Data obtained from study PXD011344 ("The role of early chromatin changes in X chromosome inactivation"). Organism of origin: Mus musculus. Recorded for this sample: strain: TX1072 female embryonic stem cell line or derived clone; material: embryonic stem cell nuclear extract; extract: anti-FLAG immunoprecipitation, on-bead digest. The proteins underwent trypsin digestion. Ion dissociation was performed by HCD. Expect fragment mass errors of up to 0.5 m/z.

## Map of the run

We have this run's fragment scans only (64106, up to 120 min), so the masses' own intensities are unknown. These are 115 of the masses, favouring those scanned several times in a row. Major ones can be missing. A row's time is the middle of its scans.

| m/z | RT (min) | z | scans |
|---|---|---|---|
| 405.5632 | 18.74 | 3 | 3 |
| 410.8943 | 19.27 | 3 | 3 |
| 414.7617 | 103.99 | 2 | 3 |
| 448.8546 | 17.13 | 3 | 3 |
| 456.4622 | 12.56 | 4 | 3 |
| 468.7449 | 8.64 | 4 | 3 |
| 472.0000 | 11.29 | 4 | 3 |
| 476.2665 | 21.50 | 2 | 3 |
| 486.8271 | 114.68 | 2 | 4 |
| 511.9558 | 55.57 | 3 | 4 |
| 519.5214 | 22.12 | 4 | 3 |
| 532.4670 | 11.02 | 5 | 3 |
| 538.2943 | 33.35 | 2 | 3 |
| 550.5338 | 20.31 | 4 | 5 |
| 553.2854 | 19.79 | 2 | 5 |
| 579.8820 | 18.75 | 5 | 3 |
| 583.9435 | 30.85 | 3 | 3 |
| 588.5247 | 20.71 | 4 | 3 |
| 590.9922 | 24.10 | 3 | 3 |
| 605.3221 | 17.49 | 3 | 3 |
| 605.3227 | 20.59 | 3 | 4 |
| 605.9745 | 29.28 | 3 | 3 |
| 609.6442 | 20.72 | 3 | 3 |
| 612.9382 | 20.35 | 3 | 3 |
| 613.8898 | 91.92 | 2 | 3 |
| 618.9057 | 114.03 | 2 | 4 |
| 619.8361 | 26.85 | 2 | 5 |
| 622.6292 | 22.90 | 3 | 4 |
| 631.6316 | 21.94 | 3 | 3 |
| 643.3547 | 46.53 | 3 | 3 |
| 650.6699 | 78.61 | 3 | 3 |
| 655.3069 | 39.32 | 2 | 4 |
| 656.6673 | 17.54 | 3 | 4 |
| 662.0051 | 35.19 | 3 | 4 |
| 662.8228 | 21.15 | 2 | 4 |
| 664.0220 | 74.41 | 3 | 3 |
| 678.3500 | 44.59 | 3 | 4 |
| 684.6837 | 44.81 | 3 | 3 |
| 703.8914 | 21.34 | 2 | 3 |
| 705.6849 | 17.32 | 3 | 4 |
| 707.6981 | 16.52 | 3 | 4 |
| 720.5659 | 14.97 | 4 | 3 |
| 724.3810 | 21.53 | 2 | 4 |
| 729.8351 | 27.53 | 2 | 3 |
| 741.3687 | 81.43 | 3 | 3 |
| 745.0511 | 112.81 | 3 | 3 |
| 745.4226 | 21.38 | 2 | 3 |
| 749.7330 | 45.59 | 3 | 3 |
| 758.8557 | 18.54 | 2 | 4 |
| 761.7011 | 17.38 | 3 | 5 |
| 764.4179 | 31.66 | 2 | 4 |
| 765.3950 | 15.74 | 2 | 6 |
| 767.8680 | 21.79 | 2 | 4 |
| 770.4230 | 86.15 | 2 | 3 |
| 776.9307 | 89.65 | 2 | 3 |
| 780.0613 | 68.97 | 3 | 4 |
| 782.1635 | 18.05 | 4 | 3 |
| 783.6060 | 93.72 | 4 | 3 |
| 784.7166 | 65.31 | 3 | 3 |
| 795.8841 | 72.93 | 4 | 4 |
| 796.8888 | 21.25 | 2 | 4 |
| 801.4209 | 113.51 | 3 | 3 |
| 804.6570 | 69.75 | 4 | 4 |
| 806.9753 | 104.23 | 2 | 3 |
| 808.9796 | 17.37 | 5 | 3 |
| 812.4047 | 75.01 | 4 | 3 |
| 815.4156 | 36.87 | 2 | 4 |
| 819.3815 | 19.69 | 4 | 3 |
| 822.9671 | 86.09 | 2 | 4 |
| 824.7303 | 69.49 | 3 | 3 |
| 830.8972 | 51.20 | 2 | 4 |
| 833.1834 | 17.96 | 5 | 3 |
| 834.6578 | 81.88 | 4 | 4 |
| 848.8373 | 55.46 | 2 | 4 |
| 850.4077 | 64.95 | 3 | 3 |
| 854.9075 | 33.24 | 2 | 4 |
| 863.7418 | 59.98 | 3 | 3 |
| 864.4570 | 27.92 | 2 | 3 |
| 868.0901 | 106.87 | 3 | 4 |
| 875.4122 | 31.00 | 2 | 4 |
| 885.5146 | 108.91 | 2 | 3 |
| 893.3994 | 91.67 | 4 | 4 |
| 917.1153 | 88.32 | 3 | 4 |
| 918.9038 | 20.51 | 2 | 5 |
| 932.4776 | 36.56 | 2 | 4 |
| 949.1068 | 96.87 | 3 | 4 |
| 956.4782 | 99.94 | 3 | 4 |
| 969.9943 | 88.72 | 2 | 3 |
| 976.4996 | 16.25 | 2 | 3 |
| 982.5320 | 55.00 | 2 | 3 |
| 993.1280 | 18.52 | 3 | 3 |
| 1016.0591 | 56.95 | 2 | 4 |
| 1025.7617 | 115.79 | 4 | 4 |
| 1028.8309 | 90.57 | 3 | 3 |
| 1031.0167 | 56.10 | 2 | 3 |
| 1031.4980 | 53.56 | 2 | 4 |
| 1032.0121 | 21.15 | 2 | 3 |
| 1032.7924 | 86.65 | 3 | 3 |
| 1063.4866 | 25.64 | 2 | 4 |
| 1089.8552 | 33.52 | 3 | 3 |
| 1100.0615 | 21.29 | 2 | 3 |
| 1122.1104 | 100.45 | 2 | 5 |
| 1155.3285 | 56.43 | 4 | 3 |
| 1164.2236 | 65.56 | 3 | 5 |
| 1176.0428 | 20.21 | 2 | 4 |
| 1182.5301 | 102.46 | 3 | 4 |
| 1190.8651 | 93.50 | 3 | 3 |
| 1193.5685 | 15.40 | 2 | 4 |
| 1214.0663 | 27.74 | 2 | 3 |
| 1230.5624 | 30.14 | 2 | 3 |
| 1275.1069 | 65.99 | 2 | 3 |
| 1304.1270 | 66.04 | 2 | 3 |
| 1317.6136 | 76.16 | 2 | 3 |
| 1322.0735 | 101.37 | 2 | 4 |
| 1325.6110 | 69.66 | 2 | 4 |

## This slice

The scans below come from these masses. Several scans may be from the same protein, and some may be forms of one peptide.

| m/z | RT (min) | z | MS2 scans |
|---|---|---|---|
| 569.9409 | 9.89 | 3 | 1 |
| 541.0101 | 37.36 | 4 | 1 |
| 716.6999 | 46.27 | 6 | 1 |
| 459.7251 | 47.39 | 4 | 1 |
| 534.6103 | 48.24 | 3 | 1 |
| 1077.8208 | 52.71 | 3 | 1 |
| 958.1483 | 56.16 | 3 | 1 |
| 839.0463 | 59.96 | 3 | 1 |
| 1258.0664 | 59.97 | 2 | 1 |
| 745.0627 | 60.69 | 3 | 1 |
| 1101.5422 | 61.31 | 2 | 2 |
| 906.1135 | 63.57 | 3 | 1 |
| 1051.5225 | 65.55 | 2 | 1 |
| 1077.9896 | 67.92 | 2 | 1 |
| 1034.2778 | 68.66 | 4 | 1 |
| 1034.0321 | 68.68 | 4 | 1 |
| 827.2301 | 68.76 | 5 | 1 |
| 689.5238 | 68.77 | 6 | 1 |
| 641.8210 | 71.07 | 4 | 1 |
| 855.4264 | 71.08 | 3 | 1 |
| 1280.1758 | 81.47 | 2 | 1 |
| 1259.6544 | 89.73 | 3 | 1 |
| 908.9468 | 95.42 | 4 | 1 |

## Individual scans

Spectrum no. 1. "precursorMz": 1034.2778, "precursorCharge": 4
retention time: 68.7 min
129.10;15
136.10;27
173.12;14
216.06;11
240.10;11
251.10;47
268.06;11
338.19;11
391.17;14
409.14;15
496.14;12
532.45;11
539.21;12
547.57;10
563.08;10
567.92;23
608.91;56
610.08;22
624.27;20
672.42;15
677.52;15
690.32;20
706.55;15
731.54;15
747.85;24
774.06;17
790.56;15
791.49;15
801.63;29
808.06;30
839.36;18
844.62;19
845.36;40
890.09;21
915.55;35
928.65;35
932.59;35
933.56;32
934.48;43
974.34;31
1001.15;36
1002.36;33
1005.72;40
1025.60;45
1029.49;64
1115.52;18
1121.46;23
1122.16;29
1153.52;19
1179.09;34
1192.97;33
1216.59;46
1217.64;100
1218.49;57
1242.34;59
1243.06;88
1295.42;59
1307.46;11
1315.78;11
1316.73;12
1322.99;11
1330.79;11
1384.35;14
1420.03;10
Identified fragments: [(690.32, "y6"), (934.48, "y8"), (1217.64, "y11"), (801.63, "y15^2"), (1122.16, "y20^2"), (1153.52, "y31^3"), (1242.34, "y34^3"), (1295.42, "y36^3"), (251.10, "b2"), (338.19, "b3"), (409.14, "b4"), (791.49, "b8"), (496.14, "b10^2"), (1216.59, "b12"), (608.91, "b12^2"), (129.10, "y1-H2O"), (672.42, "y6-H2O"), (391.17, "b4-H2O"), (1005.72, "y27^3 or b19-H2O^2"), (1316.73, "y12 or y23^2"), (1029.49, "prec-H2O^4"), (136.10, "immonium Y"), (1218.49, "y11 13C")]
Proposed peptide: LHSAPGLDLSKPLTAEMEHVLYEPSTVPVSQ[+0.9840]DSSNVRK with an M+1 precursor (65%); else LHSAPGLDLSKPLTAEMEHVLYEPSTVPVSQDSSNVRK with an M+2 precursor (15%); else LHSAPGLDLSKPLTAEMEHVLYEPSTVPVSQDSSN[+0.9840]VRK with an M+1 precursor (5%)
The extra dalton could be deamidation or an isotope peak.
Source protein: Ubiquitin carboxyl-terminal hydrolase 54 (Usp54, Q8BL06)

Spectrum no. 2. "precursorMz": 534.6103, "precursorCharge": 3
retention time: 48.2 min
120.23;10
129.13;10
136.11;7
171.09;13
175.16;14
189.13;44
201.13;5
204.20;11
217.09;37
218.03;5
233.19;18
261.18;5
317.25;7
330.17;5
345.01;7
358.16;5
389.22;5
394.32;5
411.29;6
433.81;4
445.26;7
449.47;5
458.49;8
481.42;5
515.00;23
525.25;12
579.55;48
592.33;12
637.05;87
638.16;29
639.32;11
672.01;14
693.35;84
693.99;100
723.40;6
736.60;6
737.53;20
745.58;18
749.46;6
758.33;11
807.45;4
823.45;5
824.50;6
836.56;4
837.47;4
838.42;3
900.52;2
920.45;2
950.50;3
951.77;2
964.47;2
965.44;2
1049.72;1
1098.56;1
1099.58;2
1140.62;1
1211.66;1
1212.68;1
Identified fragments: [(175.16, "y1"), (394.32, "y6^2"), (458.49, "y7^2"), (515.00, "y8^2"), (579.55, "y9^2"), (637.05, "y10^2"), (693.35, "y11^2"), (758.33, "y12^2"), (217.09, "b2"), (330.17, "b3"), (445.26, "b4"), (449.47, "y7-H2O^2"), (189.13, "a2")]
Proposed peptide: SELDELQEEVVRR (99%)
Source protein: Ubiquitin carboxyl-terminal hydrolase 54 (Usp54, Q8BL06)

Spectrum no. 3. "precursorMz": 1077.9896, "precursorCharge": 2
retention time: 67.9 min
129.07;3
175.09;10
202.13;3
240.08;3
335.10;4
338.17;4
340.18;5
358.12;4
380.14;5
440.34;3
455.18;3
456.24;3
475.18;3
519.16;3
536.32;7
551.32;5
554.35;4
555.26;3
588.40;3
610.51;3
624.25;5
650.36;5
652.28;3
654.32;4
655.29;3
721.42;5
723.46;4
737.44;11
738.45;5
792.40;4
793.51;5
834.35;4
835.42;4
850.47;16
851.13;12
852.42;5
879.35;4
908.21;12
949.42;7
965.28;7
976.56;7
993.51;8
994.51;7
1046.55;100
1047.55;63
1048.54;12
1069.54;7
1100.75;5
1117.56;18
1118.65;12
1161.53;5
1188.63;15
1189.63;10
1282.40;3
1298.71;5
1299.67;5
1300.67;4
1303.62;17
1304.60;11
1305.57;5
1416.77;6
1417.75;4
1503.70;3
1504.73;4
Identified fragments: [(175.09, "y1"), (338.17, "y2"), (551.32, "y4"), (650.36, "y5"), (737.44, "y6"), (1046.55, "y9"), (1117.56, "y10"), (1188.63, "y11"), (1303.62, "y12"), (1416.77, "y13"), (1503.70, "y14"), (850.47, "y16^2"), (202.13, "b2"), (456.24, "b4"), (652.28, "b6"), (358.12, "b4-H3PO4"), (455.18, "b5-H3PO4"), (554.35, "b6-H3PO4"), (624.25, "a6"), (738.45, "y6 13C"), (1047.55, "y9 13C"), (1118.65, "y10 13C"), (1189.63, "y11 13C"), (1304.60, "y12 13C"), (1417.75, "y13 13C")]
Proposed peptide: NSSS[+79.9663]PVSLDAAPPDSVNVYR (80%); else NSS[+79.9663]SPVSLDAAPPDSVNVYR (15%)
Too few site-determining ions to place the modification firmly.
Source protein: Ubiquitin carboxyl-terminal hydrolase 54 (Usp54, Q8BL06)

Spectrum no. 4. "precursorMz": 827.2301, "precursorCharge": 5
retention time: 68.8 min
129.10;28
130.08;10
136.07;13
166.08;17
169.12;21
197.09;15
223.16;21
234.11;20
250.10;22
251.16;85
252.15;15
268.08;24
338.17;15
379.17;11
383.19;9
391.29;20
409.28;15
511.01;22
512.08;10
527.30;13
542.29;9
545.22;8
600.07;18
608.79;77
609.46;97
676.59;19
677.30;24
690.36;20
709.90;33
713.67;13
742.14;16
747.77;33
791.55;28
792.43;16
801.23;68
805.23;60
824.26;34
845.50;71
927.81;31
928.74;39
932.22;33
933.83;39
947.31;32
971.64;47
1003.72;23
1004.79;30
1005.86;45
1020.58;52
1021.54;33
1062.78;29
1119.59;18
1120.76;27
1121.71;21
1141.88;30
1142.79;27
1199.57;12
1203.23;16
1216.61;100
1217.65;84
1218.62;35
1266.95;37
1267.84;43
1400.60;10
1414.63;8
Identified fragments: [(690.36, "y6"), (805.23, "y7"), (1020.58, "y9"), (511.01, "y9^2"), (801.23, "y15^2"), (947.31, "y17^2"), (1003.72, "y18^2"), (251.16, "b2"), (338.17, "b3"), (409.28, "b4"), (709.90, "b20^3"), (1120.76, "b21^2"), (747.77, "b21^3"), (1266.95, "b23^2"), (129.10, "y1-H2O"), (391.29, "b4-H2O"), (545.22, "b6-H2O"), (223.16, "a2"), (608.79, "b12^2 or y11^2"), (791.55, "b8 or y21^3"), (1119.59, "y10 or b11"), (1199.57, "y11-NH3 or b12-NH3"), (1216.61, "y11 or b12"), (136.07, "immonium Y"), (1021.54, "y9 13C")]
Proposed peptide: LHSAPGLDLSKPLTAEMEHVLYEPSTVPVSQDSSNVRK (90%)
Source protein: Ubiquitin carboxyl-terminal hydrolase 54 (Usp54, Q8BL06)

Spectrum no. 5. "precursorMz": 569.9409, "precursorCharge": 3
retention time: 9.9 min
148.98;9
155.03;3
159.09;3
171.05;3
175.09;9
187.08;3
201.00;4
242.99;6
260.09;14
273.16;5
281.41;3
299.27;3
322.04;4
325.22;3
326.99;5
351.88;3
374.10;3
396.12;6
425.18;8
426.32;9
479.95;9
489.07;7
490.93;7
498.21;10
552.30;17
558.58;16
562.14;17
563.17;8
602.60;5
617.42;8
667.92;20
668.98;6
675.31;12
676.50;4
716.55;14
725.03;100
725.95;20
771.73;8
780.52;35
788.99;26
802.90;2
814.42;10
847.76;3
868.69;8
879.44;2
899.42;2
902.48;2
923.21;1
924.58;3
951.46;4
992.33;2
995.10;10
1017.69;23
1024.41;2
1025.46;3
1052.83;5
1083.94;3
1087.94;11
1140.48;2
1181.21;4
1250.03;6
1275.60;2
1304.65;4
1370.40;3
Identified fragments: [(175.09, "y1"), (675.31, "y6"), (617.42, "y11^2"), (667.92, "y12^2"), (725.03, "y13^2"), (788.99, "y14^2"), (260.09, "b2"), (374.10, "b3"), (242.99, "b2-NH3"), (562.14, "y5 or b5"), (676.50, "y6 13C")]
Proposed peptide: MQNTSTRDVIGSQDR (99%)
Source protein: Ubiquitin carboxyl-terminal hydrolase 54 (Usp54, Q8BL06)

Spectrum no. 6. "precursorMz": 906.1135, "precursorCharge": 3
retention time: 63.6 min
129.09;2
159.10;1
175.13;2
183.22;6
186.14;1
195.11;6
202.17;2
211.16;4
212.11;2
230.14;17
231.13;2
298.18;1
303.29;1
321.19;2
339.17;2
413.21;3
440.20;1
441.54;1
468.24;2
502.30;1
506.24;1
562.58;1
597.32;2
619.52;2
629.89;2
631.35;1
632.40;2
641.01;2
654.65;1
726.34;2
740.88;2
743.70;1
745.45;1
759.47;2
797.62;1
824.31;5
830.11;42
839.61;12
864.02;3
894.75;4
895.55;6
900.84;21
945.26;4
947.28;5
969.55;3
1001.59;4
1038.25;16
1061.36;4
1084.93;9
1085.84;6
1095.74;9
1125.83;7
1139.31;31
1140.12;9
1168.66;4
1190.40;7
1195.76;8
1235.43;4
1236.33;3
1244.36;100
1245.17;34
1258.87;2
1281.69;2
Identified fragments: [(175.13, "y1"), (759.47, "y6"), (1001.59, "y8"), (895.55, "y15^2"), (945.26, "y16^2"), (1038.25, "y18^2"), (1095.74, "y19^2"), (1139.31, "y20^2"), (1195.76, "y21^2"), (1244.36, "y22^2"), (830.11, "y22^3"), (230.14, "b2"), (202.17, "a2")]
Proposed peptide: TQPLSDGEVTSRSELDELQEEVVR (99%)
Source protein: Ubiquitin carboxyl-terminal hydrolase 54 (Usp54, Q8BL06)

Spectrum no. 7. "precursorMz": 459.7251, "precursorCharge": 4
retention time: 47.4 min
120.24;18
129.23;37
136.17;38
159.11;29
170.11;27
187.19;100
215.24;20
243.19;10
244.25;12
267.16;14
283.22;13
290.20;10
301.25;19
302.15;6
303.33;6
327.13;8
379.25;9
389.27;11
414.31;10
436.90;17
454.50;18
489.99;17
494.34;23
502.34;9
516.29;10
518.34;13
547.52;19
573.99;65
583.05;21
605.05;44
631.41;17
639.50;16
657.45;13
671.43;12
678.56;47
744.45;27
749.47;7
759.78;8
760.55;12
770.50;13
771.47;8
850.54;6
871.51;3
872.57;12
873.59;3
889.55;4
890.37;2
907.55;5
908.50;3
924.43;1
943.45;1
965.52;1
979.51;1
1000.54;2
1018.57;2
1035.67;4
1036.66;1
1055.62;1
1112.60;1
Identified fragments: [(244.25, "y2"), (301.25, "y3"), (414.31, "y4"), (671.43, "y6"), (770.50, "y7"), (907.55, "y8"), (454.50, "y8^2"), (489.99, "y9^2"), (327.13, "y9^3"), (547.52, "y10^2"), (605.05, "y11^2"), (678.56, "y12^2"), (583.05, "b9^2"), (129.23, "y1-H2O"), (283.22, "y3-H2O"), (889.55, "y8-H2O"), (290.20, "a2"), (120.24, "immonium F"), (136.17, "immonium Y"), (159.11, "immonium W"), (771.47, "y7 13C"), (890.37, "y8-H2O 13C"), (908.50, "y8 13C")]
Proposed peptide: WMYFDDAHVKEIGPK (99%)
Source protein: Ubiquitin carboxyl-terminal hydrolase 54 (Usp54, Q8BL06)

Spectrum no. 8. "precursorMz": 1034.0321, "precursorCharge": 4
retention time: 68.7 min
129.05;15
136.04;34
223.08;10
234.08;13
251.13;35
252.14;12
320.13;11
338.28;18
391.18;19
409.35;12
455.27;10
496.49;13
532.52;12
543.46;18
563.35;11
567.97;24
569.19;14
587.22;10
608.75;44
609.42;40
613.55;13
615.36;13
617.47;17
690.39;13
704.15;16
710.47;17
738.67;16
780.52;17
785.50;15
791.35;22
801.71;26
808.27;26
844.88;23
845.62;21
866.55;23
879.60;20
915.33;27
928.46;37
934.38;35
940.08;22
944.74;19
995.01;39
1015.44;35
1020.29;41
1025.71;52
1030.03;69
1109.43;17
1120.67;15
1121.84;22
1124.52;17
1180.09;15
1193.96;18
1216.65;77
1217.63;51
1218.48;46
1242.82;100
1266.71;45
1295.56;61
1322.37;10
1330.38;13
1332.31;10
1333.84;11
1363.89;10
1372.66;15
Identified fragments: [(690.39, "y6"), (1121.84, "y20^2"), (251.13, "b2"), (338.28, "b3"), (409.35, "b4"), (563.35, "b6"), (791.35, "b8"), (496.49, "b10^2"), (1120.67, "b21^2"), (1266.71, "b23^2"), (844.88, "b23^3"), (940.08, "b26^3"), (129.05, "y1-H2O"), (320.13, "b3-H2O"), (391.18, "b4-H2O"), (223.08, "a2"), (608.75, "b12^2 or y11^2"), (1216.65, "y11 or b12"), (136.04, "immonium Y")]
Proposed peptide: LHSAPGLDLSKPLTAEMEHVLYEPSTVPVSQDSSNVRK with an M+1 precursor (90%)
Source protein: Ubiquitin carboxyl-terminal hydrolase 54 (Usp54, Q8BL06)

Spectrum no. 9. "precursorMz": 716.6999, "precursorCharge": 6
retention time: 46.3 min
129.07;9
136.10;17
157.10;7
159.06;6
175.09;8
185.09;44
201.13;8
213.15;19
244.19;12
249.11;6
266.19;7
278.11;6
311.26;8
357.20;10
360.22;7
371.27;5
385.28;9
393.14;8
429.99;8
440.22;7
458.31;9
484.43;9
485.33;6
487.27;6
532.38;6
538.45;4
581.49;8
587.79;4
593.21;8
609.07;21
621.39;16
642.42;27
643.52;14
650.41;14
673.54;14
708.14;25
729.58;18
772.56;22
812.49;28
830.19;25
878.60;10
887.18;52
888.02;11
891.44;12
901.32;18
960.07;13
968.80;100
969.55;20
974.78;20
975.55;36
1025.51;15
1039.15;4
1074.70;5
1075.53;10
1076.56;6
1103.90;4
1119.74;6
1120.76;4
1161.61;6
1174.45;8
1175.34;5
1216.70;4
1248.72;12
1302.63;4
Identified fragments: [(175.09, "y1"), (385.28, "y3"), (484.43, "y4"), (621.39, "y5"), (311.26, "y5^2"), (1119.74, "y10"), (1216.70, "y11"), (609.07, "y11^2"), (729.58, "y14^2"), (266.19, "b2"), (969.55, "b17^2"), (157.10, "y1-H2O"), (249.11, "b2-NH3"), (159.06, "immonium W"), (1120.76, "y10 13C")]
Proposed peptide: HQGLQVPHAQSWGNLFHSPSHPSAVHPGSPPSSNLHVPLR with an M+1 precursor (85%)
Source protein: Ubiquitin carboxyl-terminal hydrolase 54 (Usp54, Q8BL06)

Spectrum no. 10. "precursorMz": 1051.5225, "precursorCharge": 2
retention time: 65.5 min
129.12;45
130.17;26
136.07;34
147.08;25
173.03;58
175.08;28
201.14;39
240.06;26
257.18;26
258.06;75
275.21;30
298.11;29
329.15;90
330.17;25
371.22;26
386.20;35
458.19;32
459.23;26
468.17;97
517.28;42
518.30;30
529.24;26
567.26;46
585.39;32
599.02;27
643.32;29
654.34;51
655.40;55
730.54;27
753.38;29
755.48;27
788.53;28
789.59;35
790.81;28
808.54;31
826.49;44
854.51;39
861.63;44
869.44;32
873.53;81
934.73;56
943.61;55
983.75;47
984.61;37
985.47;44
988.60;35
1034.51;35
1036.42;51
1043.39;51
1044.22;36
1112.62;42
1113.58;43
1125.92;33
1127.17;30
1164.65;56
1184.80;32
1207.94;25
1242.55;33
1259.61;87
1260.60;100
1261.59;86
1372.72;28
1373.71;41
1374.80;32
Identified fragments: [(147.08, "y1"), (275.21, "y2"), (517.28, "y4"), (654.34, "y5"), (854.51, "y7"), (1112.62, "y9"), (1259.61, "y10"), (1372.72, "y11"), (730.54, "y12^2"), (201.14, "b2"), (329.15, "b3"), (458.19, "b4"), (529.24, "b5"), (643.32, "b6"), (129.12, "y1-H2O"), (257.18, "y2-H2O"), (173.03, "a2")]
Proposed peptide: SLQEANSIFEESLHLEQK (99%)
Source protein: Ubiquitin carboxyl-terminal hydrolase 54 (Usp54, Q8BL06)

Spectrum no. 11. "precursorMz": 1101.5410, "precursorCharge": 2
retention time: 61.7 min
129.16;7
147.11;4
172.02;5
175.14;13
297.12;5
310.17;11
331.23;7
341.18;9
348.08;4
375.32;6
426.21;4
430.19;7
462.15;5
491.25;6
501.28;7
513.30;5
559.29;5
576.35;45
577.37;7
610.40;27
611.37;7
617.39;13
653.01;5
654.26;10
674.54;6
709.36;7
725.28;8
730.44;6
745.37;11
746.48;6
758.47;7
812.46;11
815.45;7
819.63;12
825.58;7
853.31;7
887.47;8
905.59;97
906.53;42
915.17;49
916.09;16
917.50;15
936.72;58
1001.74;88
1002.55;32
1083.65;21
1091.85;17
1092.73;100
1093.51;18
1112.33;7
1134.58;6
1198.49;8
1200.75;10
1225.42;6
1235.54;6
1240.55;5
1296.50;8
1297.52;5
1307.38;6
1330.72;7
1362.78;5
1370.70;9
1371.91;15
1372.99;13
Identified fragments: [(175.14, "y1"), (576.35, "y5"), (758.47, "y15^2"), (936.72, "y18^2"), (430.19, "b4"), (815.45, "b7"), (1296.50, "b12"), (559.29, "y5-NH3"), (745.37, "y7-NH3"), (1370.70, "y14-NH3"), (1092.73, "prec-H2O^2"), (577.37, "y5 13C"), (746.48, "y7-NH3 13C"), (1297.52, "b12 13C")]
Proposed peptide: SQDVAWQPLSLAGSADGMGRR (99%)
Source protein: Ubiquitin carboxyl-terminal hydrolase 54 (Usp54, Q8BL06)

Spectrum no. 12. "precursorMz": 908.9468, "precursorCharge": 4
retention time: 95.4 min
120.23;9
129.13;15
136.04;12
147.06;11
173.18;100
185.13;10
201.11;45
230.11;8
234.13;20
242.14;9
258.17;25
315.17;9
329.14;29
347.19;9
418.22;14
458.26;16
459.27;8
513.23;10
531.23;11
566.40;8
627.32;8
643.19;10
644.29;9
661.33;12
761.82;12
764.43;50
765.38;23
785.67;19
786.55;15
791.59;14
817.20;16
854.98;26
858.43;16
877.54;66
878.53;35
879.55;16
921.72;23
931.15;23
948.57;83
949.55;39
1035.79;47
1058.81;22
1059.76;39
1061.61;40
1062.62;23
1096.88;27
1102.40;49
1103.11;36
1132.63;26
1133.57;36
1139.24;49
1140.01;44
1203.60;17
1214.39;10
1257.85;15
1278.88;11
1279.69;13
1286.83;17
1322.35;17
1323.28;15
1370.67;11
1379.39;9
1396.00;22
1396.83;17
Compared with scan 10, this peptide measures about 1530.73 Da heavier. Shared peaks include scan 10's b2, b3, b4 and y1.
Identified fragments: [(147.06, "y1"), (234.13, "y2"), (347.19, "y3"), (418.22, "y4"), (661.33, "y6"), (764.43, "y7"), (877.54, "y8"), (948.57, "y9"), (1061.61, "y10"), (1132.63, "y11"), (1203.60, "y12"), (1257.85, "y24^2"), (1322.35, "y25^2"), (1396.00, "y26^2"), (931.15, "y26^3"), (1035.79, "y29^3"), (1102.40, "y31^3"), (201.11, "b2"), (329.14, "b3"), (458.26, "b4"), (1286.83, "b24^2"), (858.43, "b24^3"), (129.13, "y1-H2O"), (173.18, "a2"), (120.23, "immonium F"), (765.38, "y7 13C"), (878.53, "y8 13C"), (949.55, "y9 13C"), (1062.62, "y10 13C")]
Proposed peptide: SLQEANSIFEESLHLEQKGDCAAALALCNEAISK (99%)
Source protein: Ubiquitin carboxyl-terminal hydrolase 54 (Usp54, Q8BL06)

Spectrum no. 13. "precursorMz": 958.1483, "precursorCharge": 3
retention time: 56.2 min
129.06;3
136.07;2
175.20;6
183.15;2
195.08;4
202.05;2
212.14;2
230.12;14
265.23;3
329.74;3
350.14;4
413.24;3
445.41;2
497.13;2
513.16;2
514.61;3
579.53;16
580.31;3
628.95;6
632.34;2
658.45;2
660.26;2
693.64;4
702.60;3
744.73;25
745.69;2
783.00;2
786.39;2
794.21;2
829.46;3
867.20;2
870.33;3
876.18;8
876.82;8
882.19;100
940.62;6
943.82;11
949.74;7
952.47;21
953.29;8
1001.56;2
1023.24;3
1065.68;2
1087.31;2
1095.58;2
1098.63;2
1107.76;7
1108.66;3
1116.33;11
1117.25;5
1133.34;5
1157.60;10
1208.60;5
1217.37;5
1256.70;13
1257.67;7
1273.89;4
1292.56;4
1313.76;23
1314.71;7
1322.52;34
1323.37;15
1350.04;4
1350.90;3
Against scan 6, the neutral mass is about 156.10 Da heavier. The peaks in common include scan 6's b2 and y1. Shifted by that mass, divided by the ion's charge: scan 6's y8 to 1157.60 (y9 here), y16^2 to 1023.24 (y17^2 here), y18^2 to 1116.33 (y19^2 here), y20^2 to 1217.37 (y21^2 here), y21^2 to 1273.89 (y22^2 here).
Identified fragments: [(175.20, "y1"), (265.23, "y4^2"), (658.45, "y5"), (329.74, "y5^2"), (1157.60, "y9"), (579.53, "y9^2"), (1023.24, "y17^2"), (1116.33, "y19^2"), (1217.37, "y21^2"), (1273.89, "y22^2"), (1322.52, "y23^2"), (882.19, "y23^3"), (230.12, "b2"), (413.24, "y3-NH3"), (744.73, "b14^2 or y19^3"), (952.47, "prec-H2O^3")]
Proposed peptide: TQPLSDGEVTSRSELDELQEEVVRR (99%)
Source protein: Ubiquitin carboxyl-terminal hydrolase 54 (Usp54, Q8BL06)

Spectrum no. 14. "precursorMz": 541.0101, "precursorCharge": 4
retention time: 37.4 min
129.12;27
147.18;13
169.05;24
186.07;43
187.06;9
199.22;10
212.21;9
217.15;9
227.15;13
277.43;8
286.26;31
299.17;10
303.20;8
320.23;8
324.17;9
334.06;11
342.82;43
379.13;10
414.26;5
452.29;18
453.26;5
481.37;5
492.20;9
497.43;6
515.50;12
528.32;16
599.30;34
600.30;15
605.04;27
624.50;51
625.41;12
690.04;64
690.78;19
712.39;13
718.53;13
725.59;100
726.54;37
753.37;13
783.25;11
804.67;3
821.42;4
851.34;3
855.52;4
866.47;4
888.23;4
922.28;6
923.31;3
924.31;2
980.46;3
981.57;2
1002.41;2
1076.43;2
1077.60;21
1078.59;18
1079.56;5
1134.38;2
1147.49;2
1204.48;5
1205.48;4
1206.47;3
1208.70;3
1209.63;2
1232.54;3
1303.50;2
Identified fragments: [(147.18, "y1"), (303.20, "y3"), (528.32, "y5"), (515.50, "y9^2"), (624.50, "y11^2"), (690.04, "y12^2"), (725.59, "y13^2"), (324.17, "b3"), (452.29, "b4"), (599.30, "b5"), (712.39, "b6"), (129.12, "y1-H2O"), (414.26, "y4-NH3"), (169.05, "b2-H2O"), (453.26, "b4 13C"), (600.30, "b5 13C")]
Proposed peptide: SVHQFLAMCDRDETPQGVK (99%)
Source protein: Ubiquitin carboxyl-terminal hydrolase 54 (Usp54, Q8BL06)

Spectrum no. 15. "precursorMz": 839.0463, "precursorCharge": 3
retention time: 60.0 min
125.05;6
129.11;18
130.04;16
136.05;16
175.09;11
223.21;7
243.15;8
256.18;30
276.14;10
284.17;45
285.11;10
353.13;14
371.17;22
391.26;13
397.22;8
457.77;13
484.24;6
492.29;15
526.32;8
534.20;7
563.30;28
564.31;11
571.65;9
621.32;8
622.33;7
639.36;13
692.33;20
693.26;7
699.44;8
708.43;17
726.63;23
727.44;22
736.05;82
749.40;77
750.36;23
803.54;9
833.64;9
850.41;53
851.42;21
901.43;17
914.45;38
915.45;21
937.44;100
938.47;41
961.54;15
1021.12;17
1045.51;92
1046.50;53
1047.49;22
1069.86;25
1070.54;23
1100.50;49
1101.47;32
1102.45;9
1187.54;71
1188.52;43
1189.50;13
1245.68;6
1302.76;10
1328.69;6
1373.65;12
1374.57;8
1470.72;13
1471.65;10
Identified fragments: [(175.09, "y1"), (391.26, "y3"), (492.29, "y4"), (563.30, "y5"), (692.33, "y6"), (749.40, "y7"), (850.41, "y8"), (937.44, "y9"), (1100.50, "y10"), (1187.54, "y11"), (1373.65, "y12"), (1470.72, "y13"), (736.05, "y13^2"), (243.15, "b2"), (526.32, "b5"), (639.36, "b6"), (914.45, "b9"), (457.77, "b9^2"), (1045.51, "b10"), (571.65, "b11^2"), (1328.69, "b12"), (833.64, "b15^2"), (621.32, "b6-H2O"), (699.44, "b13-H2O^2"), (708.43, "b7-H2O or b13^2"), (136.05, "immonium Y"), (564.31, "y5 13C"), (693.26, "y6 13C"), (750.36, "y7 13C"), (851.42, "y8 13C"), (915.45, "b9 13C"), (938.47, "y9 13C"), (1046.50, "b10 13C"), (1101.47, "y10 13C"), (1188.52, "y11 13C"), (1374.57, "y12 13C"), (1471.65, "y13 13C")]
Proposed peptide: KNPADISMGMPWSYSTGEATSER (99%)
Source protein: Ubiquitin carboxyl-terminal hydrolase 54 (Usp54, Q8BL06)

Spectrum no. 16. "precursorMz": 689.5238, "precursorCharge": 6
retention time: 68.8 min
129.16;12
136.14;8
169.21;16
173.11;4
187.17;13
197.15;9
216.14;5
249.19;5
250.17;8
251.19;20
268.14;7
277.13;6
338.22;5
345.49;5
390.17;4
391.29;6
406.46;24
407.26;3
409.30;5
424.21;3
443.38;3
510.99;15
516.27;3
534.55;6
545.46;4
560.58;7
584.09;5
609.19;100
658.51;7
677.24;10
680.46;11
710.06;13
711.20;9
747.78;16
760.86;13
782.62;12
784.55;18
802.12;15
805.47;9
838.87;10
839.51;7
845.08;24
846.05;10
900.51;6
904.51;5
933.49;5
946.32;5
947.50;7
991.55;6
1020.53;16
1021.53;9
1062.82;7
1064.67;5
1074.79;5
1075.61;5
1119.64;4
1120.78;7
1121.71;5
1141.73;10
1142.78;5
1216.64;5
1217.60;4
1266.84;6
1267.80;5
The same neutral mass as scan 4, in a different charge state and at about the same time. The peaks in common include that scan's b4, b20^3, b21^2, b21^3, b23^2, y7, y9 and y9^2.
Identified fragments: [(516.27, "y4"), (805.47, "y7"), (933.49, "y8"), (1020.53, "y9"), (510.99, "y9^2"), (251.19, "b2"), (338.22, "b3"), (409.30, "b4"), (904.51, "b9"), (991.55, "b10"), (710.06, "b20^3"), (1120.78, "b21^2"), (747.78, "b21^3"), (802.12, "b22^3"), (1266.84, "b23^2"), (845.08, "b23^3"), (129.16, "y1-H2O"), (391.29, "b4-H2O"), (545.46, "b6-H2O"), (609.19, "b12^2 or y11^2"), (136.14, "immonium Y"), (1021.53, "y9 13C")]
Proposed peptide: LHSAPGLDLSKPLTAEMEHVLYEPSTVPVSQDSSNVRK (90%)
Source protein: Ubiquitin carboxyl-terminal hydrolase 54 (Usp54, Q8BL06)

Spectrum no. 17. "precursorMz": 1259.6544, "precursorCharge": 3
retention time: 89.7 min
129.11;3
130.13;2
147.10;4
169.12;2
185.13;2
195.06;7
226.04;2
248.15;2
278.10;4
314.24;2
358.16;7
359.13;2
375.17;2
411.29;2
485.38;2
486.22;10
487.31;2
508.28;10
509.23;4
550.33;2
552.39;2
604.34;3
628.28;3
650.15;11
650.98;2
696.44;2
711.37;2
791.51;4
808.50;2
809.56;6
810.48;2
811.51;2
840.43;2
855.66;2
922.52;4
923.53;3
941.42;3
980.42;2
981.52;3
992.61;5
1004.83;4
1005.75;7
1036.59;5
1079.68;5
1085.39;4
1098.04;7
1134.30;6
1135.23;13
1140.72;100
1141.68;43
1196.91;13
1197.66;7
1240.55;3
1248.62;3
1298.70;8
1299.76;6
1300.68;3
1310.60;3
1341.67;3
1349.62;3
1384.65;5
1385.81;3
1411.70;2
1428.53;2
Identified fragments: [(147.10, "y1"), (248.15, "y2"), (411.29, "y3"), (508.28, "y4"), (1298.70, "y11"), (650.15, "y11^2"), (1196.91, "y22^2"), (1140.72, "y31^3"), (195.06, "b2"), (358.16, "b3"), (486.22, "b4"), (696.44, "b6"), (809.56, "b7"), (922.52, "b8"), (1384.65, "b12"), (129.11, "y1-H2O"), (604.34, "y5-NH3"), (791.51, "b7-H2O"), (359.13, "b3 13C"), (487.31, "b4 13C"), (509.23, "y4 13C"), (810.48, "b7 13C"), (1299.76, "y11 13C"), (1385.81, "b12 13C")]
Proposed peptide: GHYQPLLLLYADPQGTPVSAQDLPPHAQFLPYTK with an M+1 precursor (85%)
Source protein: Ubiquitin carboxyl-terminal hydrolase 54 (Usp54, Q8BL06)

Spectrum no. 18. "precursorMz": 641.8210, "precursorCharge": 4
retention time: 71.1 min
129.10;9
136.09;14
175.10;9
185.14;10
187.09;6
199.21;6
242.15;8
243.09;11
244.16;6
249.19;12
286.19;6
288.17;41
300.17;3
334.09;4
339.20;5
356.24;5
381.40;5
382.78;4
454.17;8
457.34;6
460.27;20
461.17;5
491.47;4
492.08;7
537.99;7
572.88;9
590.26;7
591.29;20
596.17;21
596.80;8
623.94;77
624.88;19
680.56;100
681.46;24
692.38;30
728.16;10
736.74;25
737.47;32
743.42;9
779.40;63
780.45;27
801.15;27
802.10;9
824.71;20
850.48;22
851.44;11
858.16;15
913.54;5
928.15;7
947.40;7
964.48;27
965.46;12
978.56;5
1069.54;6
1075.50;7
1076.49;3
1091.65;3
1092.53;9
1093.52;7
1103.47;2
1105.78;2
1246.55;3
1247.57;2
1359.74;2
Identified fragments: [(175.10, "y1"), (288.17, "y2"), (460.27, "y4"), (591.29, "y5"), (692.38, "y6"), (779.40, "y7"), (850.48, "y8"), (964.48, "y9"), (1092.53, "y10"), (286.19, "b2"), (913.54, "b8"), (457.34, "b8^2"), (1246.55, "b11"), (623.94, "b11^2"), (1359.74, "b12"), (680.56, "b12^2"), (736.74, "b13^2"), (801.15, "b14^2"), (858.16, "b15^2"), (596.17, "b16^3"), (947.40, "y9-NH3"), (1075.50, "y10-NH3"), (728.16, "b13-H2O^2"), (928.15, "b17-H2O^2"), (978.56, "b18-H2O^2"), (129.10, "a1"), (461.17, "y4 13C"), (780.45, "y7 13C"), (851.44, "y8 13C"), (965.46, "y9 13C"), (1076.49, "y10-NH3 13C"), (1093.52, "y10 13C"), (1247.57, "b11 13C")]
Proposed peptide: REKPSPSMFGELLQNASTMGDLR (99%)
Source protein: Ubiquitin carboxyl-terminal hydrolase 54 (Usp54, Q8BL06)

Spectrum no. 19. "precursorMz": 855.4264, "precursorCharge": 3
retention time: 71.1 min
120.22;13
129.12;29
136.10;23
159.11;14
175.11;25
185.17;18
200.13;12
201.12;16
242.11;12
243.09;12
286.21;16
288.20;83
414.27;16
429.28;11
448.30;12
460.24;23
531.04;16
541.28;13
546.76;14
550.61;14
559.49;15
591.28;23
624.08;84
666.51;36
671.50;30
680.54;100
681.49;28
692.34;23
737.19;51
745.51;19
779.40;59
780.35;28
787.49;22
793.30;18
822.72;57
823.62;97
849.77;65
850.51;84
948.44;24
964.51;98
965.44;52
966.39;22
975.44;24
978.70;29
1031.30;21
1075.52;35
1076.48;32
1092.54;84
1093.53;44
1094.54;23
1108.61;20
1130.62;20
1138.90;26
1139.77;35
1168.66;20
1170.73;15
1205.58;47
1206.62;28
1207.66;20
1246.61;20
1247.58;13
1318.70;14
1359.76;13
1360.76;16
The same neutral mass as scan 18, in a different charge state and at about the same time. Recurring here: that scan's y2, y4, y5, y6, y7, y8, y9 and y10.
Identified fragments: [(175.11, "y1"), (288.20, "y2"), (460.24, "y4"), (591.28, "y5"), (692.34, "y6"), (779.40, "y7"), (850.51, "y8"), (964.51, "y9"), (1092.54, "y10"), (546.76, "y10^2"), (1205.58, "y11"), (1318.70, "y12"), (286.21, "b2"), (414.27, "b3"), (531.04, "b9^2"), (559.49, "b10^2"), (1246.61, "b11"), (624.08, "b11^2"), (1359.76, "b12"), (680.54, "b12^2"), (737.19, "b13^2"), (671.50, "b12-H2O^2"), (978.70, "b18-H2O^2"), (129.12, "a1"), (1075.52, "y10-NH3 or y20^2"), (849.77, "prec-H2O^3"), (120.22, "immonium F"), (780.35, "y7 13C"), (965.44, "y9 13C"), (1093.53, "y10 13C"), (1206.62, "y11 13C"), (1247.58, "b11 13C")]
Proposed peptide: REKPSPSMFGELLQNASTMGDLR (99%)
Source protein: Ubiquitin carboxyl-terminal hydrolase 54 (Usp54, Q8BL06)

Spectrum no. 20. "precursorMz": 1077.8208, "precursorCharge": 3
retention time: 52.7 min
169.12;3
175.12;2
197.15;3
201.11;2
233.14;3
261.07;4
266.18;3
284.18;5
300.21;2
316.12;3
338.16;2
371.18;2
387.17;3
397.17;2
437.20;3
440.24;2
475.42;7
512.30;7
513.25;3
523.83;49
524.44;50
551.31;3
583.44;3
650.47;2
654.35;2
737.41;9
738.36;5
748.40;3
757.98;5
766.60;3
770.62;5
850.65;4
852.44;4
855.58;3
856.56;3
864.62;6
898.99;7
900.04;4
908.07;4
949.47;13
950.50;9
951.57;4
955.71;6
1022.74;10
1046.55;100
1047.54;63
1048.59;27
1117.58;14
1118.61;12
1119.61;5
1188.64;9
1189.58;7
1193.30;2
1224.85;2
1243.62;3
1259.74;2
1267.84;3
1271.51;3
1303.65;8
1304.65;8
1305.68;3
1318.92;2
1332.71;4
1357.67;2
Identified fragments: [(175.12, "y1"), (338.16, "y2"), (437.20, "y3"), (551.31, "y4"), (650.47, "y5"), (737.41, "y6"), (852.44, "y7"), (949.47, "y8"), (475.42, "y8^2"), (1046.55, "y9"), (523.83, "y9^2"), (1117.58, "y10"), (1188.64, "y11"), (1303.65, "y12"), (850.65, "y16^2"), (1224.85, "y23^2"), (261.07, "b2"), (1271.51, "b11"), (1022.74, "b19^2"), (387.17, "b4-H2O"), (233.14, "a2"), (738.36, "y6 13C"), (950.50, "y8 13C"), (1047.54, "y9 13C"), (1118.61, "y10 13C"), (1189.58, "y11 13C"), (1304.65, "y12 13C")]
Proposed peptide: MESGYESSERN[+0.9840]SSSPVSLDAAPPDSVNVYR (75%); else MESGYESSER[+0.9840]NSSSPVSLDAAPPDSVNVYR (5%)
Too few site-determining ions to place the modification firmly.
Source protein: Ubiquitin carboxyl-terminal hydrolase 54 (Usp54, Q8BL06), if the peptide is right

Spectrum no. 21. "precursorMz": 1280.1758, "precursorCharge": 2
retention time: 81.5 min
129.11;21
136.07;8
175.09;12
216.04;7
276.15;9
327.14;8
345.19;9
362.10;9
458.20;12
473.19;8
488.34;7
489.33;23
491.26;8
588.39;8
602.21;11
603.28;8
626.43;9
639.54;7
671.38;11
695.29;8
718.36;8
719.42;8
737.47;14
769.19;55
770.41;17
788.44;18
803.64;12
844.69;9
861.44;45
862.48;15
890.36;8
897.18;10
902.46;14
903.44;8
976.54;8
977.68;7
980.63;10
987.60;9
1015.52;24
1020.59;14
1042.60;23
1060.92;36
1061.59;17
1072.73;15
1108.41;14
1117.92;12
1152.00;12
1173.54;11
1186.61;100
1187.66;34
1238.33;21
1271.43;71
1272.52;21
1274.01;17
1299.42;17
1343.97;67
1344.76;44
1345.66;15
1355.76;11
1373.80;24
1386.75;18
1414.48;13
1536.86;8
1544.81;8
Identified fragments: [(175.09, "y1"), (276.15, "y2"), (489.33, "y4"), (588.39, "y5"), (861.44, "y7"), (976.54, "y8"), (1186.61, "y10"), (1386.75, "y12"), (1544.81, "y14"), (216.04, "b2"), (345.19, "b3"), (458.20, "b4"), (602.21, "b6"), (788.44, "b8"), (902.46, "b9"), (1015.52, "b10"), (1173.54, "b12"), (1373.80, "b14"), (1042.60, "y20-H2O^2"), (327.14, "b3-H2O"), (671.38, "b7-H2O"), (1355.76, "b14-H2O"), (987.60, "a10"), (1271.43, "prec-H2O^2"), (862.48, "y7 13C"), (903.44, "b9 13C"), (1187.66, "y10 13C")]
Proposed peptide: SKELGSSVNLGTSLPLDSWVNVTR (99%)
Source protein: Ubiquitin carboxyl-terminal hydrolase 54 (Usp54, Q8BL06)

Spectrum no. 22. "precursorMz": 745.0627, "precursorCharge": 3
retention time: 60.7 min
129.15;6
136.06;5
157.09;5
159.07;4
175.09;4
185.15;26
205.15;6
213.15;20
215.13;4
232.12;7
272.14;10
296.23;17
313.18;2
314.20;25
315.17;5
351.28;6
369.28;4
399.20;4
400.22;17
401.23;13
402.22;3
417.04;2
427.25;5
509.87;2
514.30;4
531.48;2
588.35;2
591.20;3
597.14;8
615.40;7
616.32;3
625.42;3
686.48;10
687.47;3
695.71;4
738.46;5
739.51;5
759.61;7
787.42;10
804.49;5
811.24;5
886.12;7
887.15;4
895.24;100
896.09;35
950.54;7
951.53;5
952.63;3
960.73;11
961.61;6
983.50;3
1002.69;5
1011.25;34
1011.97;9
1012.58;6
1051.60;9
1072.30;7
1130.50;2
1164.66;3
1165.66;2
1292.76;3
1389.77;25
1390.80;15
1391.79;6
Identified fragments: [(175.09, "y1"), (401.23, "y3"), (514.30, "y4"), (615.40, "y5"), (686.48, "y6"), (787.42, "y7"), (950.54, "y8"), (1051.60, "y9"), (1292.76, "y11"), (1389.77, "y12"), (759.61, "y13^2"), (895.24, "y16^2"), (960.73, "y17^2"), (1011.25, "y18^2"), (213.15, "b2"), (314.20, "b3"), (272.14, "b5^2"), (157.09, "y1-H2O"), (886.12, "y16-H2O^2"), (296.23, "b3-H2O"), (427.25, "b4-H2O"), (185.15, "a2"), (136.06, "immonium Y"), (402.22, "y3 13C"), (616.32, "y5 13C"), (687.47, "y6 13C"), (1390.80, "y12 13C")]
Proposed peptide: VLTMPACKPQLTYTATLPER (99%)
Source protein: Ubiquitin carboxyl-terminal hydrolase 54 (Usp54, Q8BL06)

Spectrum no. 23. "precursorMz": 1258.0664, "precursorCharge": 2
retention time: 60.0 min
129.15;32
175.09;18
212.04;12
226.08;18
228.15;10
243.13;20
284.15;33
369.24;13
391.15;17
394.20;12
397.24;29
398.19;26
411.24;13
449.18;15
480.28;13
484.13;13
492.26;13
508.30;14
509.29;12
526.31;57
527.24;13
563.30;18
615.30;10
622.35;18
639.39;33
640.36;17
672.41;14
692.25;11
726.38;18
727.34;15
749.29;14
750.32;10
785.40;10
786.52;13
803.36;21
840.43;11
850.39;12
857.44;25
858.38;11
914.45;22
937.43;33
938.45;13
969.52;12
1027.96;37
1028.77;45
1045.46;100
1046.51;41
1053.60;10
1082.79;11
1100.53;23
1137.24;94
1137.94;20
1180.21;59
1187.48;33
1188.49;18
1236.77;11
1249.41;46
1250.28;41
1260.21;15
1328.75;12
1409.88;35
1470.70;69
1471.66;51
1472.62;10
The same neutral mass as scan 15, in a different charge state and at about the same time. The peaks in common include that scan's y5, y6, y7, y8, y9, y10, y11 and y13.
Identified fragments: [(175.09, "y1"), (391.15, "y3"), (492.26, "y4"), (563.30, "y5"), (692.25, "y6"), (749.29, "y7"), (850.39, "y8"), (937.43, "y9"), (1100.53, "y10"), (1187.48, "y11"), (1470.70, "y13"), (1137.24, "y21^2"), (243.13, "b2"), (411.24, "b4"), (526.31, "b5"), (639.39, "b6"), (726.38, "b7"), (857.44, "b8"), (914.45, "b9"), (1045.46, "b10"), (1328.75, "b12"), (226.08, "b2-NH3"), (394.20, "b4-NH3"), (508.30, "b5-H2O"), (622.35, "b6-NH3"), (840.43, "b8-NH3"), (1249.41, "prec-H2O^2"), (527.24, "b5 13C"), (640.36, "b6 13C"), (858.38, "b8 13C"), (938.45, "y9 13C"), (1046.51, "b10 13C"), (1188.49, "y11 13C"), (1471.66, "y13 13C")]
Proposed peptide: KNPADISMGMPWSYSTGEATSER (99%)
Source protein: Ubiquitin carboxyl-terminal hydrolase 54 (Usp54, Q8BL06)

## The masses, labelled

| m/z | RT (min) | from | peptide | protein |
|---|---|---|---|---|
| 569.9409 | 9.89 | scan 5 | MQNTSTRDVIGSQDR | Usp54 |
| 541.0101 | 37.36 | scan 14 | SVHQFLAMCDRDETPQGVK | Usp54 |
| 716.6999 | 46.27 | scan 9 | HQGLQVPHAQSWGNLFHSPSHPSAVHPGSPPSSNLHVPLR with an M+1 precursor | Usp54 |
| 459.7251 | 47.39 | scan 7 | WMYFDDAHVKEIGPK | Usp54 |
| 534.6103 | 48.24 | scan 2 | SELDELQEEVVRR | Usp54 |
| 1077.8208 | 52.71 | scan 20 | MESGYESSERN[+0.9840]SSSPVSLDAAPPDSVNVYR (uncertain) | Usp54, if the peptide is right |
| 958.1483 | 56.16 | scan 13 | TQPLSDGEVTSRSELDELQEEVVRR | Usp54 |
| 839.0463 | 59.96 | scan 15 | KNPADISMGMPWSYSTGEATSER | Usp54 |
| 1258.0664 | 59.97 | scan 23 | KNPADISMGMPWSYSTGEATSER | Usp54 |
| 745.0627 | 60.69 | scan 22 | VLTMPACKPQLTYTATLPER | Usp54 |
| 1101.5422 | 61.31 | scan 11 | SQDVAWQPLSLAGSADGMGRR | Usp54 |
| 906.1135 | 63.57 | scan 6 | TQPLSDGEVTSRSELDELQEEVVR | Usp54 |
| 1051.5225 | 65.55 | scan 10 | SLQEANSIFEESLHLEQK | Usp54 |
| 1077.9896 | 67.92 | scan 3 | NSSS[+79.9663]PVSLDAAPPDSVNVYR (site uncertain) | Usp54 |
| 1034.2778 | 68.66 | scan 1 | LHSAPGLDLSKPLTAEMEHVLYEPSTVPVSQ[+0.9840]DSSNVRK with an M+1 precursor (uncertain) | Usp54 |
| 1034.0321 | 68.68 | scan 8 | LHSAPGLDLSKPLTAEMEHVLYEPSTVPVSQDSSNVRK with an M+1 precursor | Usp54 |
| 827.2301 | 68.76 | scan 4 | LHSAPGLDLSKPLTAEMEHVLYEPSTVPVSQDSSNVRK | Usp54 |
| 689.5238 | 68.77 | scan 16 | LHSAPGLDLSKPLTAEMEHVLYEPSTVPVSQDSSNVRK | Usp54 |
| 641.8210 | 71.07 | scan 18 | REKPSPSMFGELLQNASTMGDLR | Usp54 |
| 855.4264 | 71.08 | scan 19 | REKPSPSMFGELLQNASTMGDLR | Usp54 |
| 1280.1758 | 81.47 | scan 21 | SKELGSSVNLGTSLPLDSWVNVTR | Usp54 |
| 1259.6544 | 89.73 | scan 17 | GHYQPLLLLYADPQGTPVSAQDLPPHAQFLPYTK with an M+1 precursor | Usp54 |
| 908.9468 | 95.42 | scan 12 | SLQEANSIFEESLHLEQKGDCAAALALCNEAISK | Usp54 |

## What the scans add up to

- Scans 1, 2, 3, 4, 5, 6, 7, 8, 9, 10, 11, 12, 13, 14, 15, 16, 17, 18, 19, 21, 22 and 23: 17 peptides of Ubiquitin carboxyl-terminal hydrolase 54 (Usp54, Q8BL06). These scans cover residues 201-223, 315-329, 340-373, 610-629, 669-693, 738-771, 976-998, 1088-1102, 1194-1217, 1289-1347, 1407-1425 and 1460-1519 of its 1588 residues. Scan 20 may belong here too.